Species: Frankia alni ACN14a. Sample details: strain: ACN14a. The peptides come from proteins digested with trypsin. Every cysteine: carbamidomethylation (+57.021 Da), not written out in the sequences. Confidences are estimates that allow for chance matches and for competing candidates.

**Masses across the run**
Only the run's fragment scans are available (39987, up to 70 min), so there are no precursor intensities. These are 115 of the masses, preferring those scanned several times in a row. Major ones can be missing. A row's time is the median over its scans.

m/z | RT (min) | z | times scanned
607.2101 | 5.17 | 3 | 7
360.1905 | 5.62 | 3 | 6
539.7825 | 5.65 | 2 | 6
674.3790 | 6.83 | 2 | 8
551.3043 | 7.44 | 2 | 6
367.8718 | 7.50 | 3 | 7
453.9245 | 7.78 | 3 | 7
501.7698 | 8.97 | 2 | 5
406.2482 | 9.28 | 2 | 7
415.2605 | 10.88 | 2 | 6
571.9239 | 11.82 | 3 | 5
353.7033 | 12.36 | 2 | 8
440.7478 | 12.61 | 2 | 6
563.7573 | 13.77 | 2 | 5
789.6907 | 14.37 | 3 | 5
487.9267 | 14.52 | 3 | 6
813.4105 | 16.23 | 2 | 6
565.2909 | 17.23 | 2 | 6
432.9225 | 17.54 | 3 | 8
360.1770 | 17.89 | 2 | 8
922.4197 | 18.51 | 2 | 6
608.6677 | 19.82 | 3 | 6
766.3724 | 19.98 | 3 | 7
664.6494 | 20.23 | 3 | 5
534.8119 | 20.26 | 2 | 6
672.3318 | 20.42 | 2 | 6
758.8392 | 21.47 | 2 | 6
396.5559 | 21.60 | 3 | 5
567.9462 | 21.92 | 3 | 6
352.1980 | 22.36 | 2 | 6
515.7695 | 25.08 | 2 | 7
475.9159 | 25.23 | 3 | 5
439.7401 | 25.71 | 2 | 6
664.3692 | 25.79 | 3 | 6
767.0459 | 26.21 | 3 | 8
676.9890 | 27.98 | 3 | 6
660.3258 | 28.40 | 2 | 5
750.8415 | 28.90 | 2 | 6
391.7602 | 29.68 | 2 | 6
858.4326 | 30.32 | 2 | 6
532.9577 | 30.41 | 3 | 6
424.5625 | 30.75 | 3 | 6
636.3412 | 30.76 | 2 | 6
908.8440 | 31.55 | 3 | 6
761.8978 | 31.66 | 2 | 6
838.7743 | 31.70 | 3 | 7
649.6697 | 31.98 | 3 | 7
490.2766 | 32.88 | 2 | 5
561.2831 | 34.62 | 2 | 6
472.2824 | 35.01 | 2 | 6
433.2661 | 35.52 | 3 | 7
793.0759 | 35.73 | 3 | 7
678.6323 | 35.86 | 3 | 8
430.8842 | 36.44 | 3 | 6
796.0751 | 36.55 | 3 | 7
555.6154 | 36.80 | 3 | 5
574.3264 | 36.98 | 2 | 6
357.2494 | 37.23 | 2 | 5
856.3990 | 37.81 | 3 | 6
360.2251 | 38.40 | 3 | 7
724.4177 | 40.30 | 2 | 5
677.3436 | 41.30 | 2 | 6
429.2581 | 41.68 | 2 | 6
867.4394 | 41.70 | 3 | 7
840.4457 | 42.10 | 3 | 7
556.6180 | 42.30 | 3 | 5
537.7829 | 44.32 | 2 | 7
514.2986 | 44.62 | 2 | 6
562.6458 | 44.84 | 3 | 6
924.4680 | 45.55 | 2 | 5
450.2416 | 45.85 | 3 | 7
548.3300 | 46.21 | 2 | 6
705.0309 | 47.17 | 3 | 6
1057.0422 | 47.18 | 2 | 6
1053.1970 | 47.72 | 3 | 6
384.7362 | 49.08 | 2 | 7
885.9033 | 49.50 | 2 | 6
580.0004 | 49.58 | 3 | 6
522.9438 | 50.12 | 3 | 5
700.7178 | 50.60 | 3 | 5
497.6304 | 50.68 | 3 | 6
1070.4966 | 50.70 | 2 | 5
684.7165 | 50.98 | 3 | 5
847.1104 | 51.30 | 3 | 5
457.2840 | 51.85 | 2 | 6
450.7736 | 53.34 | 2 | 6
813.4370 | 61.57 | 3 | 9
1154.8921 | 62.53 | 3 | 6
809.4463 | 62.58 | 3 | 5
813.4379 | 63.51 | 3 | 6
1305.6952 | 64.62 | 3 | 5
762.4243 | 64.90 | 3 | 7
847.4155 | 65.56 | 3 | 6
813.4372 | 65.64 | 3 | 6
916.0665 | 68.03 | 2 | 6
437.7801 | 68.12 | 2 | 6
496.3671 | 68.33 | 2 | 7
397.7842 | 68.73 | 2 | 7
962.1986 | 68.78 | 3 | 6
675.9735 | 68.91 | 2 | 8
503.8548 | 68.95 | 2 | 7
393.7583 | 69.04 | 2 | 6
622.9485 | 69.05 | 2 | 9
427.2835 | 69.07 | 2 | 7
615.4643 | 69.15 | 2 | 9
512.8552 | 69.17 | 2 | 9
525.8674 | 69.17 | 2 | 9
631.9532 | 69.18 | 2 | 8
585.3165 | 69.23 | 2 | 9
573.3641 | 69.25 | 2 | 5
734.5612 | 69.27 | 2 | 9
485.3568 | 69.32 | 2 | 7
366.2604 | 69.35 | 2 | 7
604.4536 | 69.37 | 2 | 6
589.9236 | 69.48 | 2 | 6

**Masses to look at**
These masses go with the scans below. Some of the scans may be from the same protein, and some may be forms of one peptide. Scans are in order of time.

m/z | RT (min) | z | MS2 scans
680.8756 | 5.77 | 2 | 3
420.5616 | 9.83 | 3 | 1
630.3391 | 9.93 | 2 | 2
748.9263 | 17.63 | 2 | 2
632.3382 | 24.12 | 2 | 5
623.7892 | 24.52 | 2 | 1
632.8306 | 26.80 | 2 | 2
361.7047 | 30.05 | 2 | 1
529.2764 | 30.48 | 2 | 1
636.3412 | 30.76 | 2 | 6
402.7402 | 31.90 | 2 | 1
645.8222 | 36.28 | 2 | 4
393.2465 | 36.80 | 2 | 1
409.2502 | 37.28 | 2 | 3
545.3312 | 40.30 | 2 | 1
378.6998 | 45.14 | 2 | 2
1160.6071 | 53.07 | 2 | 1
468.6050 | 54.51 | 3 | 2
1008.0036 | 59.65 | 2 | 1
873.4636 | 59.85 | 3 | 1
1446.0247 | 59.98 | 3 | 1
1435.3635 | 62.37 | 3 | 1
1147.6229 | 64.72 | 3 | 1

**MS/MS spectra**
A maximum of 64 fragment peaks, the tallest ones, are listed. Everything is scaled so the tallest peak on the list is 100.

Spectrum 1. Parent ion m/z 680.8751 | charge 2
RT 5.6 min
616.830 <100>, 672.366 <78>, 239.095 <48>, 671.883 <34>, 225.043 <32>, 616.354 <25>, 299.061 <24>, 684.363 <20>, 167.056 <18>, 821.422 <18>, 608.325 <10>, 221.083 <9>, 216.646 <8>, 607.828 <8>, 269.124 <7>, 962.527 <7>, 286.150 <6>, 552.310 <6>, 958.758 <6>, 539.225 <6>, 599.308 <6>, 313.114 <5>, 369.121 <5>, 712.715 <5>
First choice: none found

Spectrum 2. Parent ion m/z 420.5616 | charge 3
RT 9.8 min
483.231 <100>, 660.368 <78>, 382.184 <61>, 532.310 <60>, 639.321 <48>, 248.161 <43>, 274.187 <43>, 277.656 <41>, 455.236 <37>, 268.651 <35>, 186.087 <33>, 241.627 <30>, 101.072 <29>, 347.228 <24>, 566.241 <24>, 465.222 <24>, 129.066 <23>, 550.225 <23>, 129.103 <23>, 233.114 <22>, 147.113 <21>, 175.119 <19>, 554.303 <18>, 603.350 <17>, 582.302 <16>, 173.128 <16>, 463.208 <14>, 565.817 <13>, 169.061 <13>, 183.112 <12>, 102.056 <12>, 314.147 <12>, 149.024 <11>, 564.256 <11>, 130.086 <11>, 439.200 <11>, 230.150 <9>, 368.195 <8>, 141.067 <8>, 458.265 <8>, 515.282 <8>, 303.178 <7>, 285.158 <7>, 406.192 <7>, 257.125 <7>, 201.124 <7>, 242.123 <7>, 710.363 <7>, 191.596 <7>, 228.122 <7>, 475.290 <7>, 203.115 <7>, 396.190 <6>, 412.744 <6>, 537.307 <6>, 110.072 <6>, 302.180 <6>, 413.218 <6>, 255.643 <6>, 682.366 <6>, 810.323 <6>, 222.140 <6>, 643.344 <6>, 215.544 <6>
First choice: EGGRTVGAGQVTK (prob. 99%)
From: Elongation factor Tu (tuf, Q0RRS3)
Fragment assignments:
* 101.072 = Imm-Q
* 102.056 = a1
* 129.066 = internal GA
* 129.103 = y1-H2O
* 130.086 = y1-NH3
* 147.113 = y1
* 169.061 = b2-H2O
* 173.128 = internal TV-CO
* 183.112 = internal TV-H2O
* 186.087 = internal GQ
* 191.596 = b4-H2O^2+
* 201.124 = internal TV
* 230.150 = y2-H2O
* 242.123 = b5-H2O^2+
* 248.161 = y2
* 257.125 = internal AGQ
* 285.158 = internal GQV
* 302.180 = y6^2+
* 314.147 = internal GAGQ
* 347.228 = y3
* 382.184 = b4-H2O
* 458.265 = y4-NH3
* 475.290 = y4
* 483.231 = b5-H2O
* 515.282 = y5-NH3
* 532.310 = y5
* 537.307 = y11^2+
* 565.817 = y12^2+
* 582.302 = b6-H2O
* 603.350 = y6
* 639.321 = b7-H2O
* 643.344 = y7-NH3
* 660.368 = y7
* 710.363 = b8-H2O

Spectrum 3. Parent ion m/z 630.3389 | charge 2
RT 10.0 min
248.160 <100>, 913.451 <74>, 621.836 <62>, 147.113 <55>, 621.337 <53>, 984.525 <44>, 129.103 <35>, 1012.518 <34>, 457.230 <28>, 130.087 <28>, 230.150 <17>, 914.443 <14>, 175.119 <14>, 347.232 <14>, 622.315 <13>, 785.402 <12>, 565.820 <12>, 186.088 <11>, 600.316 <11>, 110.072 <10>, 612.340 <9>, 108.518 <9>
Same neutral mass as scan 2, at another charge and at about the same time. Recurring here: scan 2's y1, y2, y3 and y12^2+.
First choice: EGGRTVGAGQVTK (prob. 99%)
From: Elongation factor Tu (tuf, Q0RRS3)
Fragment assignments:
* 129.103 = y1-H2O
* 130.087 = y1-NH3
* 147.113 = y1
* 186.088 = internal GQ
* 230.150 = y2-H2O
* 248.160 = y2
* 347.232 = y3
* 457.230 = b10^2+
* 565.820 = y12^2+
* 600.316 = b6
* 621.337 = p-H2O^2+
* 621.836 = p-NH3^2+
* 785.402 = b9
* 913.451 = b10
* 984.525 = a11
* 1012.518 = b11

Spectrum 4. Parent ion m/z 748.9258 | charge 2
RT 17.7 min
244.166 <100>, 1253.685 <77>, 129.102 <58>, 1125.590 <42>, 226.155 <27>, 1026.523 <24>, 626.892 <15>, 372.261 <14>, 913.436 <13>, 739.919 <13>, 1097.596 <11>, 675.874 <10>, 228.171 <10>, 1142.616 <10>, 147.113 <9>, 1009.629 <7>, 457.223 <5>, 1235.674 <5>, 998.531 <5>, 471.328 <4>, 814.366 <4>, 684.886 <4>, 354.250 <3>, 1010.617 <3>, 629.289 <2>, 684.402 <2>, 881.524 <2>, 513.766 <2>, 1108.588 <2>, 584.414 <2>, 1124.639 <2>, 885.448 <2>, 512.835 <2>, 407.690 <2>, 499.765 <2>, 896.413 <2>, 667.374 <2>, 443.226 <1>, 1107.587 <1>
First choice: EDVERGQVIVKPK (prob. 99%)
From: Elongation factor Tu (tuf, Q0RRS3)
Fragment assignments:
* 129.102 = y1-H2O
* 147.113 = y1
* 226.155 = y2-H2O
* 228.171 = internal VK
* 244.166 = y2
* 354.250 = y3-H2O
* 372.261 = y3
* 407.690 = b7^2+
* 457.223 = b8^2+
* 471.328 = y4
* 512.835 = y9^2+
* 513.766 = b9^2+
* 584.414 = y5
* 626.892 = y11^2+
* 629.289 = b5
* 675.874 = b12^2+
* 684.402 = y12^2+
* 739.919 = p-H2O^2+
* 814.366 = b7
* 885.448 = a8
* 896.413 = b8-NH3
* 913.436 = b8
* 998.531 = a9
* 1026.523 = b9
* 1097.596 = a10
* 1107.587 = b10-H2O
* 1125.590 = b10
* 1235.674 = b11-H2O
* 1253.685 = b11

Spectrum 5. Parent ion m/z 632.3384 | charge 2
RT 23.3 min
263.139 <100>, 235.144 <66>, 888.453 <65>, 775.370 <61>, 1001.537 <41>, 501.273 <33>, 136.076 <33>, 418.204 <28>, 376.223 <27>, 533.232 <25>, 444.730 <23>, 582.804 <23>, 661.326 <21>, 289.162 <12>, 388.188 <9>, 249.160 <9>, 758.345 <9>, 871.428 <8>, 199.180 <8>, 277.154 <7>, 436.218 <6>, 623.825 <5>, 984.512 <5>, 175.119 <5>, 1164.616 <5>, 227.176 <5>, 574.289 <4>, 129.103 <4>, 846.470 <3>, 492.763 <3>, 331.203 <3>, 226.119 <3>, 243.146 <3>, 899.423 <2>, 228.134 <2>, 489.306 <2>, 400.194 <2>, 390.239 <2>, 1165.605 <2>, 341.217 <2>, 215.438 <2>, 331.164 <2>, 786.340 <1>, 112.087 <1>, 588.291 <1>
First choice: VYILNKDEGGR (prob. 99%)
From: Elongation factor Tu (tuf, Q0RRS3)
Fragment assignments:
* 112.087 = Imm-R-NH3
* 136.076 = Imm-Y
* 175.119 = y1
* 199.180 = internal IL-CO
* 227.176 = internal IL
* 228.134 = internal LN
* 235.144 = a2
* 243.146 = internal NK
* 249.160 = internal YI-CO
* 263.139 = b2
* 277.154 = internal YI
* 289.162 = y3
* 331.164 = y6^2+
* 341.217 = internal ILN
* 376.223 = b3
* 388.188 = y7^2+
* 390.239 = internal YIL
* 400.194 = y4-H2O
* 418.204 = y4
* 436.218 = y8-NH3^2+
* 444.730 = y8^2+
* 489.306 = b4
* 492.763 = y9-NH3^2+
* 501.273 = y9^2+
* 533.232 = y5
* 574.289 = y10-NH3^2+
* 582.804 = y10^2+
* 623.825 = p-NH3^2+
* 661.326 = y6
* 758.345 = y7-NH3
* 775.370 = y7
* 846.470 = b7
* 871.428 = y8-NH3
* 888.453 = y8
* 984.512 = y9-NH3
* 1001.537 = y9

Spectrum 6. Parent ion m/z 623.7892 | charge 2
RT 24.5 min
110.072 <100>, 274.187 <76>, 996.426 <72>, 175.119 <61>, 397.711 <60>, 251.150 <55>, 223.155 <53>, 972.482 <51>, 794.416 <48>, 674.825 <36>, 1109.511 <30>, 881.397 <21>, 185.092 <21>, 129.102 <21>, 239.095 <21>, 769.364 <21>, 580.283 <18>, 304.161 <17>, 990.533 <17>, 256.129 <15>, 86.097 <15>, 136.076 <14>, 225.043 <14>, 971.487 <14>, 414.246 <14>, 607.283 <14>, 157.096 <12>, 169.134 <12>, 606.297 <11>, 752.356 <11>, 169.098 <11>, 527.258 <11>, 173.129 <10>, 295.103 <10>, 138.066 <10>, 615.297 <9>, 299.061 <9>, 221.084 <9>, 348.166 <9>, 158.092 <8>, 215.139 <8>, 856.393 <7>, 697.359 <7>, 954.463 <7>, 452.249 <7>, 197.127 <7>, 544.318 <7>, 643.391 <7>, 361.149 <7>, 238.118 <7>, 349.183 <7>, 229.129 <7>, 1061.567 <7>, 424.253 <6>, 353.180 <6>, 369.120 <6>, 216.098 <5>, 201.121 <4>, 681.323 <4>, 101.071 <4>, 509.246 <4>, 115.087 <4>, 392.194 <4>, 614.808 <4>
First choice: HLDEAFTEER (prob. 99%)
From: Amine oxidase domain-containing protein (FRAAL6721, Q0RB44)
Fragment assignments:
* 86.097 = Imm-L/I
* 110.072 = Imm-H
* 158.092 = y1-NH3
* 175.119 = y1
* 223.155 = a2
* 251.150 = b2
* 304.161 = y2
* 348.166 = b3-H2O
* 681.323 = y5
* 752.356 = y6
* 881.397 = y7
* 996.426 = y8
* 1109.511 = y9

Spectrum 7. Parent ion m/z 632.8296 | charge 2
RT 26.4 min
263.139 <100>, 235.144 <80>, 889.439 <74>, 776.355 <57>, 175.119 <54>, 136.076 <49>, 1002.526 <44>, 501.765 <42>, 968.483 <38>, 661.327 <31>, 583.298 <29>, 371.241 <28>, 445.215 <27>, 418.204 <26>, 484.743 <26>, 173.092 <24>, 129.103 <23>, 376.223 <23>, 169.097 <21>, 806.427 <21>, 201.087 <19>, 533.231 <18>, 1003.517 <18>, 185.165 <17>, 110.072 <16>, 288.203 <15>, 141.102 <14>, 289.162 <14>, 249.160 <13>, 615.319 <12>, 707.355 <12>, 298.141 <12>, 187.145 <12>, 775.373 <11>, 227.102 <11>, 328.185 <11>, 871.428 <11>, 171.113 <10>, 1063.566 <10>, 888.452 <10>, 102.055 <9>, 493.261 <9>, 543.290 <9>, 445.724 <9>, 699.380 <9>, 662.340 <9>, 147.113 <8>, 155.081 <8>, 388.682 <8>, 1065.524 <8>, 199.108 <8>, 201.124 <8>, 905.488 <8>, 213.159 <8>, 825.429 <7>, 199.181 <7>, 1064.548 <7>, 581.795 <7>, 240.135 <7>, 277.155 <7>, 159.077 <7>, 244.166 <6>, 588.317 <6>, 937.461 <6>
Against scan 5, the neutral mass is about 0.98 Da heavier. Shared peaks include scan 5's b2, b3, y1, y3, y4, y5 and y6. Shifted by that mass, divided by the ion's charge: scan 5's y7 to 776.355, y7^2+ to 388.682, y8 to 889.439, y9 to 1002.526, y9^2+ to 501.765.
First choice: VYILN(+0.98)KDEGGR (prob. 99%)
From: Elongation factor Tu (tuf, Q0RRS3)
Fragment assignments:
* 102.055 = Imm-E
* 136.076 = Imm-Y
* 175.119 = y1
* 235.144 = a2
* 249.160 = internal YI-CO
* 263.139 = b2
* 277.155 = internal YI
* 289.162 = y3
* 376.223 = b3
* 388.682 = y7^2+
* 418.204 = y4
* 501.765 = y9^2+
* 533.231 = y5
* 583.298 = y10^2+
* 661.327 = y6
* 776.355 = y7
* 871.428 = y8-H2O
* 889.439 = y8
* 1002.526 = y9

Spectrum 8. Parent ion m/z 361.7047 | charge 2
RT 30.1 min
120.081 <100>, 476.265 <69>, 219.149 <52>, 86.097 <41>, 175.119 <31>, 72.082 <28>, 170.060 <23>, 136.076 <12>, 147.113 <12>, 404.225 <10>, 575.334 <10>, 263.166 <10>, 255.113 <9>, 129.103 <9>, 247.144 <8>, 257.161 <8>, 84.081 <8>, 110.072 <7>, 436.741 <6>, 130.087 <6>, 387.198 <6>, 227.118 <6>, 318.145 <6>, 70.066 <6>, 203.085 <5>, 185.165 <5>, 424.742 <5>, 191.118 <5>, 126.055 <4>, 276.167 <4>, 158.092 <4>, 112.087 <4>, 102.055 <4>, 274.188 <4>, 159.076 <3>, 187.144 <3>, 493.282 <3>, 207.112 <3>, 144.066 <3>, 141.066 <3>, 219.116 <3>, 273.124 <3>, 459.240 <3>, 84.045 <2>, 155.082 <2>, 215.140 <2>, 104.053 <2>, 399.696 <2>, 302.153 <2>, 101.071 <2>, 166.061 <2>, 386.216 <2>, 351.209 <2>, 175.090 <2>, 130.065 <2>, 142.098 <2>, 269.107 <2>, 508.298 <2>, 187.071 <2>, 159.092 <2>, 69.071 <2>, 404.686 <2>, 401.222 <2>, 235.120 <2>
First choice: none found

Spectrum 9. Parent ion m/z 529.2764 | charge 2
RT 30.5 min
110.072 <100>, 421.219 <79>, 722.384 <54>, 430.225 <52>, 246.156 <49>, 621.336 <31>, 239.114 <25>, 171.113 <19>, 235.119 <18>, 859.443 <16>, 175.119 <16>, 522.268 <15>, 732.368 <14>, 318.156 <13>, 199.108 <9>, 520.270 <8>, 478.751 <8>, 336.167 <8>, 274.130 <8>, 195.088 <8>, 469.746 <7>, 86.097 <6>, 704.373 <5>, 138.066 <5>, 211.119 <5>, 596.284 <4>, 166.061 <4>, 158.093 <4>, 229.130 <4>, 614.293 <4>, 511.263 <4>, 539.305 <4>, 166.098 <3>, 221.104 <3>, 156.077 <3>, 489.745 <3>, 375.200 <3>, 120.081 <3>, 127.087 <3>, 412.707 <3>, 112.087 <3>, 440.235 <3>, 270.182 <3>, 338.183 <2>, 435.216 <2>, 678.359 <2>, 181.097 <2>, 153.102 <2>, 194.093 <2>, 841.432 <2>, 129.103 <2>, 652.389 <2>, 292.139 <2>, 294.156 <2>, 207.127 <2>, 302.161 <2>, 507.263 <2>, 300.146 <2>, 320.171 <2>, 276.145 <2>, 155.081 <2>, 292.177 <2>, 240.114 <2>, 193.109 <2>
First choice: TPHTVFEAR (prob. 99%)
From: Elongation factor Tu (tuf, Q0RRS3)
Fragment assignments:
* 110.072 = Imm-H
* 112.087 = Imm-R-NH3
* 120.081 = Imm-F
* 158.093 = y1-NH3
* 171.113 = a2
* 175.119 = y1
* 181.097 = b2-H2O
* 199.108 = b2
* 211.119 = internal HT-CO
* 221.104 = internal HT-H2O
* 229.130 = y2-NH3
* 235.119 = internal PH
* 239.114 = internal HT
* 246.156 = y2
* 318.156 = b3-H2O
* 320.171 = internal HTV-H2O
* 336.167 = b3
* 338.183 = internal HTV
* 375.200 = y3
* 421.219 = y7-H2O^2+
* 430.225 = y7^2+
* 469.746 = y8-H2O^2+
* 478.751 = y8^2+
* 520.270 = p-H2O^2+
* 522.268 = y4
* 621.336 = y5
* 704.373 = y6-H2O
* 722.384 = y6
* 841.432 = y7-H2O
* 859.443 = y7

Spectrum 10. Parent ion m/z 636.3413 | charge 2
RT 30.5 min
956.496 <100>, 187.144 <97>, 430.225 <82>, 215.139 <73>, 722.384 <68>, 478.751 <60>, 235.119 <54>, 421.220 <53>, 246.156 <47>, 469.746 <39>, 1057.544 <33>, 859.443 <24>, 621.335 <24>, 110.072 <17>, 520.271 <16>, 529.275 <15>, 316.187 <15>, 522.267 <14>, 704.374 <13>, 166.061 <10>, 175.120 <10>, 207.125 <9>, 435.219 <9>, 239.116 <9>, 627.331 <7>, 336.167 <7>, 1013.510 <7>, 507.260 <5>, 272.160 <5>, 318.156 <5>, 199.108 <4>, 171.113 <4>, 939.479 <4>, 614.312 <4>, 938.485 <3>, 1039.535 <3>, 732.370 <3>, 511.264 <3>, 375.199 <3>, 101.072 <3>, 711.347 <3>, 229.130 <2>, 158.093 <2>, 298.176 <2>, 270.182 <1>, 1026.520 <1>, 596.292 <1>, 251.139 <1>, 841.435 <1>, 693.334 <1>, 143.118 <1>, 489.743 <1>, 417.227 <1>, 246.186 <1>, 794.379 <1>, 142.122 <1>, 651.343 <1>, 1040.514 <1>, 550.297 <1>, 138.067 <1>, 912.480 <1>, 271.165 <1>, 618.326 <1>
Relative to scan 9, this peptide measures about 214.13 Da heavier. Shared peaks include scan 9's y2, y3, y4, y5, y6, y7, y7^2+ and y8^2+. Shifted by that mass: scan 9's b3 to 550.297 (b5 here).
First choice: TITPHTVFEAR (prob. 99%)
From: Elongation factor Tu (tuf, Q0RRS3)
Fragment assignments:
* 110.072 = Imm-H
* 158.093 = y1-NH3
* 171.113 = internal TP-CO
* 175.120 = y1
* 187.144 = a2
* 199.108 = internal TP
* 207.125 = internal PH-CO
* 215.139 = b2
* 229.130 = y2-NH3
* 235.119 = internal PH
* 239.116 = internal HT
* 246.156 = y2
* 298.176 = b3-H2O
* 316.187 = b3
* 318.156 = internal TPH-H2O
* 336.167 = internal TPH
* 375.199 = y3
* 421.220 = y7-H2O^2+
* 430.225 = y7^2+
* 469.746 = y8-H2O^2+
* 478.751 = y8^2+
* 520.271 = y9-H2O^2+
* 522.267 = y4
* 529.275 = y9^2+
* 550.297 = b5
* 621.335 = y5
* 627.331 = p-H2O^2+
* 651.343 = b6
* 704.374 = y6-H2O
* 711.347 = internal PHTVFE
* 722.384 = y6
* 841.435 = y7-H2O
* 859.443 = y7
* 938.485 = y8-H2O
* 956.496 = y8
* 1026.520 = b9
* 1039.535 = y9-H2O
* 1040.514 = y9-NH3
* 1057.544 = y9

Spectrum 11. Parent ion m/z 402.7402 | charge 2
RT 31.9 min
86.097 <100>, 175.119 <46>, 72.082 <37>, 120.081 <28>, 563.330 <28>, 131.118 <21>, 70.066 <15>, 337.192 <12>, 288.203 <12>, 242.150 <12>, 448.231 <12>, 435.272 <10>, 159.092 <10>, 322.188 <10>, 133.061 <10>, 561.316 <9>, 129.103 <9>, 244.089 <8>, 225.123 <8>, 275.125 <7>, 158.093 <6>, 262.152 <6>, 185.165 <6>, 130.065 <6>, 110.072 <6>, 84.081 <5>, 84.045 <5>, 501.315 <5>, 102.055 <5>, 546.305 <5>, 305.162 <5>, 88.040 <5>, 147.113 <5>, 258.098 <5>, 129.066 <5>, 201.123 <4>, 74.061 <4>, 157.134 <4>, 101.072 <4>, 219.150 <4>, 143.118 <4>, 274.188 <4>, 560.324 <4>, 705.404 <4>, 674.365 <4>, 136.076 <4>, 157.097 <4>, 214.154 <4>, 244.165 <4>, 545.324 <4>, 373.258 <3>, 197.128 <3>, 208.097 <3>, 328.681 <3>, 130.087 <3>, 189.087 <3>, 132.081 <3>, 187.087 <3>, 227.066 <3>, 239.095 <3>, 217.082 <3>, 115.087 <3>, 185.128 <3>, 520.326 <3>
First choice: VGFVQVR (prob. 65%)
From: Pyruvate-flavodoxin oxidoreductase (FRAAL3253, Q0RKQ8), if the peptide is right
Fragment assignments:
* 72.082 = Imm-V
* 84.045 = Imm-Q-NH3
* 101.072 = Imm-Q
* 120.081 = Imm-F
* 129.103 = a2
* 157.097 = b2
* 158.093 = y1-NH3
* 175.119 = y1
* 274.188 = y2
* 501.315 = y4
* 705.404 = y6

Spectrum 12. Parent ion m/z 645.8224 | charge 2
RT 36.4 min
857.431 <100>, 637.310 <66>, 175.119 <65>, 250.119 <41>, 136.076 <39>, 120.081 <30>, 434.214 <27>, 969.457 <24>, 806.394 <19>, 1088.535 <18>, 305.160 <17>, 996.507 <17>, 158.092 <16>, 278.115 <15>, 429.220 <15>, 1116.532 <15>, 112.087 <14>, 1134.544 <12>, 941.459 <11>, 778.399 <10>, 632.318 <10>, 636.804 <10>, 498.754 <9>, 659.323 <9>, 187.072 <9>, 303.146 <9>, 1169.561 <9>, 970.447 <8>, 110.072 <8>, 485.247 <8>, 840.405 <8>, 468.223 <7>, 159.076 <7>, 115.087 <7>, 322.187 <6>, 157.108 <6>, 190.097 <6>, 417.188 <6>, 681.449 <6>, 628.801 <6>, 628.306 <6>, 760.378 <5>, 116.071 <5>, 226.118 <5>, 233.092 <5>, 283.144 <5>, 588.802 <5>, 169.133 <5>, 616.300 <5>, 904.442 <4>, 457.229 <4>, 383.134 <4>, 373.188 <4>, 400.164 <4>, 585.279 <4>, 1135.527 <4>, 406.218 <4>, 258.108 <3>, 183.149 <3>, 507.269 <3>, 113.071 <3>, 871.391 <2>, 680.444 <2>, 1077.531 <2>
First choice: NYRPQFYFR (prob. 99%)
From: Elongation factor Tu (tuf, Q0RRS3)
Fragment assignments:
* 112.087 = Imm-R-NH3
* 120.081 = Imm-F
* 136.076 = Imm-Y
* 157.108 = y1-H2O
* 158.092 = y1-NH3
* 175.119 = y1
* 226.118 = internal PQ
* 250.119 = a2
* 278.115 = b2
* 305.160 = y2-NH3
* 322.187 = y2
* 373.188 = internal PQF
* 406.218 = a3
* 417.188 = b3-NH3
* 429.220 = y6^2+
* 434.214 = b3
* 468.223 = y3-NH3
* 485.247 = y3
* 498.754 = y7-NH3^2+
* 507.269 = y7^2+
* 588.802 = y8^2+
* 632.318 = y4
* 637.310 = p-NH3^2+
* 659.323 = b5
* 760.378 = y5
* 778.399 = a6
* 806.394 = b6
* 840.405 = y6-NH3
* 857.431 = y6
* 941.459 = a7
* 969.457 = b7
* 996.507 = y7-NH3
* 1088.535 = a8
* 1116.532 = b8

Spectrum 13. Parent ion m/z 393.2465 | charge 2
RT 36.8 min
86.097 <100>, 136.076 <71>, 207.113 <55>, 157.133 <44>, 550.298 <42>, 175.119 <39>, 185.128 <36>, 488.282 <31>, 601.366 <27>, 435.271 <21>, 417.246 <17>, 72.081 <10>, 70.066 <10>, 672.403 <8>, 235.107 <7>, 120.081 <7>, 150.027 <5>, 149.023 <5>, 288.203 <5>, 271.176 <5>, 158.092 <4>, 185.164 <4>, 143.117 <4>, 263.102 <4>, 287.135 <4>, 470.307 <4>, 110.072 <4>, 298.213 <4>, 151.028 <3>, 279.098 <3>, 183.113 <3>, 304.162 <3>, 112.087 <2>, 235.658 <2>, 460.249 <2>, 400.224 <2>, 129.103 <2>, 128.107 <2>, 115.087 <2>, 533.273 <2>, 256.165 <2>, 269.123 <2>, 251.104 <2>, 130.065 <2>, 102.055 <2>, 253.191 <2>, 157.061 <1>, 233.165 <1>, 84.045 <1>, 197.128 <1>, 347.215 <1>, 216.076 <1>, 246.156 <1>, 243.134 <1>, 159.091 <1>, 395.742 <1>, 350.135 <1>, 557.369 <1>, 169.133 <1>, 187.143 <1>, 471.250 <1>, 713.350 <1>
First choice: LALAIER (prob. 70%); ALLAELR (prob. 25%); LALALER (prob. 5%)
From: Glycosyl transferase (FRAAL0509, Q0RTB7), if the peptide is right
Fragment assignments (top candidate):
* 84.045 = Imm-E-H2O
* 86.097 = Imm-L/I
* 102.055 = Imm-E
* 112.087 = Imm-R-NH3
* 157.133 = a2
* 158.092 = y1-NH3
* 175.119 = y1
* 185.128 = b2
* 243.134 = internal IE
* 256.165 = internal ALA
* 287.135 = y2-NH3
* 298.213 = b3
* 304.162 = y2
* 417.246 = y3
* 488.282 = y4
* 601.366 = y5
* 672.403 = y6

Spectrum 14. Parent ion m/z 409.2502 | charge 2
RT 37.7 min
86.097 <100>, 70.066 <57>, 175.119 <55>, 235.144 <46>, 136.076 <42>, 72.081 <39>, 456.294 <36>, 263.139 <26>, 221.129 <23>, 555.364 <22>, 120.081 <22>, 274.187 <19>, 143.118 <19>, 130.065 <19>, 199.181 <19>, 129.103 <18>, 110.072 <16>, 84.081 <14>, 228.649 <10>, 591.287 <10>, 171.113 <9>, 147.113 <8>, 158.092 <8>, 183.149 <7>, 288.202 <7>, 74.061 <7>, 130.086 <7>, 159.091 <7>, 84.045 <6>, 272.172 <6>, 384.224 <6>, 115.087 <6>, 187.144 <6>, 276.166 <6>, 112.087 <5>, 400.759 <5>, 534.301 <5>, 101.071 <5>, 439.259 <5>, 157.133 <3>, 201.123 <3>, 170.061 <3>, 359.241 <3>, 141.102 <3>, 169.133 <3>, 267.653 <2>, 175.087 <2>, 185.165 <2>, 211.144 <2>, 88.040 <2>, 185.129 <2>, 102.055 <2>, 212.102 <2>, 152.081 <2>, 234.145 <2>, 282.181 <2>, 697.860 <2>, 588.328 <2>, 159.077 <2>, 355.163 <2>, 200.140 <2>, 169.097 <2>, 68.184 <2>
First choice: YVVPALR (prob. 98%)
From: Glycosyl transferase (FRAAL0509, Q0RTB7)
Fragment assignments:
* 70.066 = Imm-P
* 72.081 = Imm-V
* 86.097 = Imm-L/I
* 112.087 = Imm-R-NH3
* 136.076 = Imm-Y
* 141.102 = internal PA-CO
* 157.133 = internal AL-CO
* 158.092 = y1-NH3
* 169.097 = internal PA
* 175.119 = y1
* 185.129 = internal AL
* 228.649 = y4^2+
* 235.144 = a2
* 263.139 = b2
* 282.181 = internal PAL
* 288.202 = y2
* 359.241 = y3
* 456.294 = y4
* 555.364 = y5

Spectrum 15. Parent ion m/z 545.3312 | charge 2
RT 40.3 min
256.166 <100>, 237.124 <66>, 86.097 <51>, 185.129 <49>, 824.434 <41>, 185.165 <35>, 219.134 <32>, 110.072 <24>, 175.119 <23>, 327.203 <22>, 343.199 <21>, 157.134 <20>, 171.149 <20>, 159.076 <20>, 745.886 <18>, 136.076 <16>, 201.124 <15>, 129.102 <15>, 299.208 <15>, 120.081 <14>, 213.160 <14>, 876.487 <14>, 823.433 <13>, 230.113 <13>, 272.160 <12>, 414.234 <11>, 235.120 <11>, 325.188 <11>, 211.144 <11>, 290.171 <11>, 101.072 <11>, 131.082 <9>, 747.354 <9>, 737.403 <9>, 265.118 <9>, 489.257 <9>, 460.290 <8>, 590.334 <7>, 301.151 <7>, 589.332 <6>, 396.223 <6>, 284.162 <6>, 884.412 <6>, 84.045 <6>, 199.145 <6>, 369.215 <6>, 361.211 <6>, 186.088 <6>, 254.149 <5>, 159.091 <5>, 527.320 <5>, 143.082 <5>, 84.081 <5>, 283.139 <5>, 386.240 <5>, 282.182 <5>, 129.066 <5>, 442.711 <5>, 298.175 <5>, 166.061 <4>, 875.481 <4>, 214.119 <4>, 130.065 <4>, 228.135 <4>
First choice: no reliable match

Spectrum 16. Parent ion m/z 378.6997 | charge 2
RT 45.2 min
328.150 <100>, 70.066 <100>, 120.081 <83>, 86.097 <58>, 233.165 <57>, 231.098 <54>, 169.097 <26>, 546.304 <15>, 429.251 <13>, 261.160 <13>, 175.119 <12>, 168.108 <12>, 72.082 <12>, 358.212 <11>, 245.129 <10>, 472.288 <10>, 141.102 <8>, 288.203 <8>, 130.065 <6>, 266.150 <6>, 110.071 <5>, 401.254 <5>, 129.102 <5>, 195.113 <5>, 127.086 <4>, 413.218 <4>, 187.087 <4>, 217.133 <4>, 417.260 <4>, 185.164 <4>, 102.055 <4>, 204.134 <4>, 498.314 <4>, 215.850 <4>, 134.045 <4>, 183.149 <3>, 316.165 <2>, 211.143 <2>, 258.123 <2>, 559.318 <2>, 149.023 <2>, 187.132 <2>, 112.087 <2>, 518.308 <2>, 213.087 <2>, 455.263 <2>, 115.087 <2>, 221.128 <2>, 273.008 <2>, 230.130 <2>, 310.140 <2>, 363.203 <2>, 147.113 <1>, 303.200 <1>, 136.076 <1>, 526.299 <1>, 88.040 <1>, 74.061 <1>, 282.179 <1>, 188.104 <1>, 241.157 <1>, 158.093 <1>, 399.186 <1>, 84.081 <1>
First choice: FLPAPPD (prob. 99%)
From: YCII-related domain-containing protein (FRAAL3734, Q0RJD5)
Fragment assignments:
* 70.066 = Imm-P
* 86.097 = Imm-L/I
* 88.040 = Imm-D
* 120.081 = Imm-F
* 134.045 = y1
* 141.102 = internal PA-CO
* 169.097 = internal PA
* 183.149 = internal LP-CO
* 195.113 = internal PP
* 211.143 = internal LP
* 213.087 = y2-H2O
* 231.098 = y2
* 233.165 = a2
* 261.160 = b2
* 266.150 = internal PAP
* 282.179 = internal LPA
* 310.140 = y3-H2O
* 328.150 = y3
* 358.212 = b3
* 363.203 = internal PAPP
* 399.186 = y4
* 401.254 = a4
* 429.251 = b4
* 526.299 = b5

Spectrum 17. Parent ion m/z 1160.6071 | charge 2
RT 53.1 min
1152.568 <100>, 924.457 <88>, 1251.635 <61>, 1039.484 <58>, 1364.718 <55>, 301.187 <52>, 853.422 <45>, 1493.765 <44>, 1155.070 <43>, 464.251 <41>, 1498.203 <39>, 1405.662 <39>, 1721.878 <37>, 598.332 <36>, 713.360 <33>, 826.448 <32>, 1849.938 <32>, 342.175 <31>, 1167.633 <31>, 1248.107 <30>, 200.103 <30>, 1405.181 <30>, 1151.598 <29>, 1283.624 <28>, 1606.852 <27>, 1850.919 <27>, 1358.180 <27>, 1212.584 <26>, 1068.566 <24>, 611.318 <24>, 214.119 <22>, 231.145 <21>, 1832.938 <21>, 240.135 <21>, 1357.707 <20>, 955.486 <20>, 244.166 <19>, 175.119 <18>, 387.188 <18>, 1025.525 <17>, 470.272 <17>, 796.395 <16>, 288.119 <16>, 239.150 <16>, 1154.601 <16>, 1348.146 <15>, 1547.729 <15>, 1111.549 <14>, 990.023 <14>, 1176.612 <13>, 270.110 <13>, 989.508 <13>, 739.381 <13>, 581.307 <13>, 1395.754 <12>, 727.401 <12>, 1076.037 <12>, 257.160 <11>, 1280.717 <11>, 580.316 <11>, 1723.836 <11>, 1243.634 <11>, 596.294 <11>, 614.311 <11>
First choice: no peptide assigned

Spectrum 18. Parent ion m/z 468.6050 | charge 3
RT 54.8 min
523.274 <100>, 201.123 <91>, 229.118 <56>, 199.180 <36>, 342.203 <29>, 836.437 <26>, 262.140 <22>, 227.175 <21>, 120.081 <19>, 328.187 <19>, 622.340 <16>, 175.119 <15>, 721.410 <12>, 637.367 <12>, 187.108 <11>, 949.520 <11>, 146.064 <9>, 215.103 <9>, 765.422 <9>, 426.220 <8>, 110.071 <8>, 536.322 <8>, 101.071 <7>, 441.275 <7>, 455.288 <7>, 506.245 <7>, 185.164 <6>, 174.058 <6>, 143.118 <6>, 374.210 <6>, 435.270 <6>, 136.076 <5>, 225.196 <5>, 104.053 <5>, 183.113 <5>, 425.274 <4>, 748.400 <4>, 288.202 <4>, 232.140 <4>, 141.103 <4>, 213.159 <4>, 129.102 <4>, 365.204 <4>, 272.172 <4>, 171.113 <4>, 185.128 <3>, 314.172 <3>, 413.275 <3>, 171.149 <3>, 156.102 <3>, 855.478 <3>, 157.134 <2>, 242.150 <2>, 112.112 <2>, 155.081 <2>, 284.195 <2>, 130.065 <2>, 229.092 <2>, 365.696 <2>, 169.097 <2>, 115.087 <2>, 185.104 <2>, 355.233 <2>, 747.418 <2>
First choice: DLLLIDVVPGHGR (prob. 99%)
From: Glycosyl transferase (FRAAL0509, Q0RTB7)
Fragment assignments:
* 110.071 = Imm-H
* 155.081 = internal PG
* 175.119 = y1
* 185.104 = y3^2+
* 187.108 = internal DV-CO
* 199.180 = internal LL-CO
* 201.123 = a2
* 215.103 = internal DV
* 227.175 = internal LL
* 229.118 = b2
* 232.140 = y2
* 262.140 = y5^2+
* 314.172 = internal DVV
* 328.187 = internal IDV
* 342.203 = b3
* 426.220 = y4
* 455.288 = b4
* 506.245 = y5-NH3
* 523.274 = y5
* 622.340 = y6
* 721.410 = y7
* 836.437 = y8
* 949.520 = y9

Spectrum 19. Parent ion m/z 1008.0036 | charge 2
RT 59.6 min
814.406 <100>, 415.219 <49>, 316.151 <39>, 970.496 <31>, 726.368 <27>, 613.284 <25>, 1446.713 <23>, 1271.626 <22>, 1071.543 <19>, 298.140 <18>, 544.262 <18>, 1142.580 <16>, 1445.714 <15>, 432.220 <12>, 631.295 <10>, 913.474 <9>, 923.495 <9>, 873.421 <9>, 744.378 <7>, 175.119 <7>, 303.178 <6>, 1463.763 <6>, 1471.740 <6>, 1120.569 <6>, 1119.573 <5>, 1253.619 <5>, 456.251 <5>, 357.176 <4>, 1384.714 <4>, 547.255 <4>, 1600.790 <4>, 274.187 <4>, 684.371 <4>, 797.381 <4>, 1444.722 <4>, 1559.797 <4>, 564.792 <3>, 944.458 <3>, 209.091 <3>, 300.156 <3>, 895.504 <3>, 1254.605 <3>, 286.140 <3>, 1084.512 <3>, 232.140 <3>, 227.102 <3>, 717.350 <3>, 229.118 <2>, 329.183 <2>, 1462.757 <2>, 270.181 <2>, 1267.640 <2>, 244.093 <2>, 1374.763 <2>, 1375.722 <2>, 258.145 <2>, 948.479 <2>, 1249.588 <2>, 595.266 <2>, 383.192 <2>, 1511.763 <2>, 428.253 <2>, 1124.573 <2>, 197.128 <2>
First choice: no reliable match

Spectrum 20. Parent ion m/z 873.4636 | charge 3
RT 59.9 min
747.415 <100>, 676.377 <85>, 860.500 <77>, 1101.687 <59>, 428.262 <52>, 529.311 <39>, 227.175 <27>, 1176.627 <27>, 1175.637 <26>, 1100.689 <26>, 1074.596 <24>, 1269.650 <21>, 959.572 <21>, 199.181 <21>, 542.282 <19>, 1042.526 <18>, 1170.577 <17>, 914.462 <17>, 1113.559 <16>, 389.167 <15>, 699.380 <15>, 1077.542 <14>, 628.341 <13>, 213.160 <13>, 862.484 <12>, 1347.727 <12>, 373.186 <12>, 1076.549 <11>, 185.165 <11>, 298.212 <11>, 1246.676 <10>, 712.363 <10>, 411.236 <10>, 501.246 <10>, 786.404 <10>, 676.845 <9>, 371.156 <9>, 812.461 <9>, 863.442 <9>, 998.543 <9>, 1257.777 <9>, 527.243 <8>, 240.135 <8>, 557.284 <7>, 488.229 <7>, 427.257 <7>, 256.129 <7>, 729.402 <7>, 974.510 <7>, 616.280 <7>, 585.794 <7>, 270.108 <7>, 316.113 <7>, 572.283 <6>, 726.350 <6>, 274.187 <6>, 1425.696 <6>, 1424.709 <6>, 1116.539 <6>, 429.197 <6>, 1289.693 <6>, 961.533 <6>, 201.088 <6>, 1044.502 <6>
First choice: ILAEDPFQQAGVTATDVIAFTPVGR picked at isotope +2 (prob. 99%)
From: YCII-related domain-containing protein (FRAAL3734, Q0RJD5)
Fragment assignments:
* 185.165 = internal VI-CO
* 199.181 = a2
* 201.088 = internal AE
* 213.160 = internal VI
* 227.175 = b2
* 298.212 = b3
* 316.113 = internal AED
* 373.186 = internal PFQ
* 389.167 = internal TATD
* 411.236 = y4-NH3
* 427.257 = b4
* 428.262 = y4
* 429.197 = internal LAED
* 501.246 = internal PFQQ
* 529.311 = y5
* 542.282 = b5
* 572.283 = internal PFQQA
* 676.377 = y6
* 729.402 = y7-H2O
* 747.415 = y7
* 786.404 = b7
* 860.500 = y8
* 914.462 = b8
* 959.572 = y9
* 1042.526 = b9
* 1074.596 = y10
* 1113.559 = b10
* 1170.577 = b11
* 1175.637 = y11
* 1246.676 = y12
* 1269.650 = b12
* 1347.727 = y13
* 1424.709 = b14-NH3

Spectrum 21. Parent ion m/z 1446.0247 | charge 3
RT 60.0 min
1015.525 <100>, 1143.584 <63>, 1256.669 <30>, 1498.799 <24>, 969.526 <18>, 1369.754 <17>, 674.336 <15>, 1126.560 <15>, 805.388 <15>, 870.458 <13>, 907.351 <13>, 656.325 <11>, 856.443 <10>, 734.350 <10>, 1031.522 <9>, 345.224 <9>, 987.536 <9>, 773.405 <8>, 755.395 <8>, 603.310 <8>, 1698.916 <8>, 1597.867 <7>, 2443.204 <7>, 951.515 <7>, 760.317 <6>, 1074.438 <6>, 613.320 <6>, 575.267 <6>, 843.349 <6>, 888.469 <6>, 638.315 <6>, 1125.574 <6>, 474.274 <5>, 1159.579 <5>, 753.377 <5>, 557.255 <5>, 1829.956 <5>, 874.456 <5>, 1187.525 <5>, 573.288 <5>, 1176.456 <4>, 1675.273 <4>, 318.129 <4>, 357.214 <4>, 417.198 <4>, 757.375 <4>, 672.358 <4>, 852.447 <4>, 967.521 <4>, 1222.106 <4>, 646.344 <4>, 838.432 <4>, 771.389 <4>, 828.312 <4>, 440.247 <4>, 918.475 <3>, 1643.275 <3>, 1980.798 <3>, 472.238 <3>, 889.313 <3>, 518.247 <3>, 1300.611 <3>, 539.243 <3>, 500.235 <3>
First choice: TTDVTGVVTLPEGTEM(+15.99)VM(+15.99)PGDNTEMTVELIQPIAMEEGLR (prob. 98%)
From: Elongation factor Tu (tuf, Q0RRS3)
Fragment assignments:
* 318.129 = b3
* 345.224 = y3
* 357.214 = internal VTGV
* 417.198 = b4
* 500.235 = b5-H2O
* 518.247 = b5
* 557.255 = b6-H2O
* 575.267 = b6
* 603.310 = y5
* 646.344 = a7
* 656.325 = b7-H2O
* 674.336 = b7
* 734.350 = y6
* 755.395 = b8-H2O
* 773.405 = b8
* 805.388 = y7
* 856.443 = b9-H2O
* 874.456 = b9
* 918.475 = y8
* 969.526 = b10-H2O
* 987.536 = b10
* 1015.525 = y9
* 1125.574 = y10-H2O
* 1126.560 = y10-NH3
* 1143.584 = y10
* 1222.106 = y22^2+
* 1256.669 = y11
* 1369.754 = y12
* 1498.799 = y13
* 1597.867 = y14
* 1643.275 = y30-CH4SO^2+
* 1675.273 = y30^2+
* 1698.916 = y15
* 1829.956 = y16
* 2443.204 = y22

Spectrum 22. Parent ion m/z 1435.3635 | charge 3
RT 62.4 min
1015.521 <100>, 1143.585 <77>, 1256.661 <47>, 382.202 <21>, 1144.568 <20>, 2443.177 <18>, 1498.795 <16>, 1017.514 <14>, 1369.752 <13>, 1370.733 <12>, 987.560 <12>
Compared with scan 21, this peptide measures about 31.98 Da lighter. Recurring here: that scan's y9, y10, y11, y12, y13 and y22.
First choice: TTDVTGVVTLPEGTEMVMPGDNTEMTVELIQPIAMEEGLR (prob. 60%)
From: Elongation factor Tu (tuf, Q0RRS3), if the peptide is right
Fragment assignments:
* 1015.521 = y9
* 1143.585 = y10
* 1256.661 = y11
* 1369.752 = y12
* 1498.795 = y13
* 2443.177 = y22

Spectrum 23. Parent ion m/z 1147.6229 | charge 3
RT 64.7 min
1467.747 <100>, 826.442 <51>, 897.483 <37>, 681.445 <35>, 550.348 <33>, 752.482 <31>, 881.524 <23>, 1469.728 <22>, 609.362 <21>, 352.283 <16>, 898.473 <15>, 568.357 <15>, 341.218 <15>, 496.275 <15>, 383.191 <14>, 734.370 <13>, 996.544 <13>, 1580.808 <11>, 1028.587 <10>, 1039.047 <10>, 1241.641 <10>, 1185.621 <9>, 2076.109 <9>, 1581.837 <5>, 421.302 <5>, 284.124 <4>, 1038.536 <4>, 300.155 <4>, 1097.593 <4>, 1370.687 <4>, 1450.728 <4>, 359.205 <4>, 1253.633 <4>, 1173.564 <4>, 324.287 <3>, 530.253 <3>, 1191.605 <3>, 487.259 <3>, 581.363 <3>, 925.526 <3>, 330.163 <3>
First choice: not identified

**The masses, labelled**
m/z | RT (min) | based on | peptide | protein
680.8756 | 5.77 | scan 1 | unknown | -
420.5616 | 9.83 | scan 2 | EGGRTVGAGQVTK | tuf
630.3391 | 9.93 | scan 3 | EGGRTVGAGQVTK | tuf
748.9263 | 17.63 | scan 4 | EDVERGQVIVKPK | tuf
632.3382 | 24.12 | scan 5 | VYILNKDEGGR | tuf
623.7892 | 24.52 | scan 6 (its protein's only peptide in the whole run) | HLDEAFTEER | Amine oxidase domain-containing protein (Q0RB44) (rests on one peptide)
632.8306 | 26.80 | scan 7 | VYILN(+0.98)KDEGGR | tuf
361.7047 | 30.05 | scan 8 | unknown | -
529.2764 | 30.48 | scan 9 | TPHTVFEAR | tuf
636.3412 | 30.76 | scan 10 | TITPHTVFEAR | tuf
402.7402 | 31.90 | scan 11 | VGFVQVR (uncertain) | Pyruvate-flavodoxin oxidoreductase (Q0RKQ8), if the peptide is right
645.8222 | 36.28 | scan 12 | NYRPQFYFR | tuf
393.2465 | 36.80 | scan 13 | LALAIER (uncertain) | Glycosyl transferase (Q0RTB7), if the peptide is right
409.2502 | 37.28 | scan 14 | YVVPALR | Glycosyl transferase (Q0RTB7)
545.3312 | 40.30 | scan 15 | unknown | -
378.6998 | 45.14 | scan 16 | FLPAPPD | YCII-related domain-containing protein (Q0RJD5)
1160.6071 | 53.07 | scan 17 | unknown | -
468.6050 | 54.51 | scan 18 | DLLLIDVVPGHGR | Glycosyl transferase (Q0RTB7)
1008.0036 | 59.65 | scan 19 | unknown | -
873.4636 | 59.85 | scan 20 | ILAEDPFQQAGVTATDVIAFTPVGR picked at isotope +2 | YCII-related domain-containing protein (Q0RJD5)
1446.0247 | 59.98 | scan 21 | TTDVTGVVTLPEGTEM(+15.99)VM(+15.99)PGDNTEMTVELIQPIAMEEGLR | tuf
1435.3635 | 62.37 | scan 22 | TTDVTGVVTLPEGTEMVMPGDNTEMTVELIQPIAMEEGLR (uncertain) | tuf, if the peptide is right
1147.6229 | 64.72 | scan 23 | unknown | -

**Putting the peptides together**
- Scans 2, 3, 4, 5, 7, 9, 10, 12 and 21: 7 peptides of Elongation factor Tu (tuf, Q0RRS3). These scans cover residues 288-322, 329-377 and 382-394 of its 397 residues. Scan 22 may belong here too.
- Scans 14 and 18: 2 peptides of Glycosyl transferase (FRAAL0509, Q0RTB7). These scans cover residues 151-157 and 351-363 of its 427 residues. Scan 13 may belong here too.
- Scans 16 and 20: 2 peptides of YCII-related domain-containing protein (FRAAL3734, Q0RJD5). These scans cover residues 58-82 and 90-96 of its 96 residues.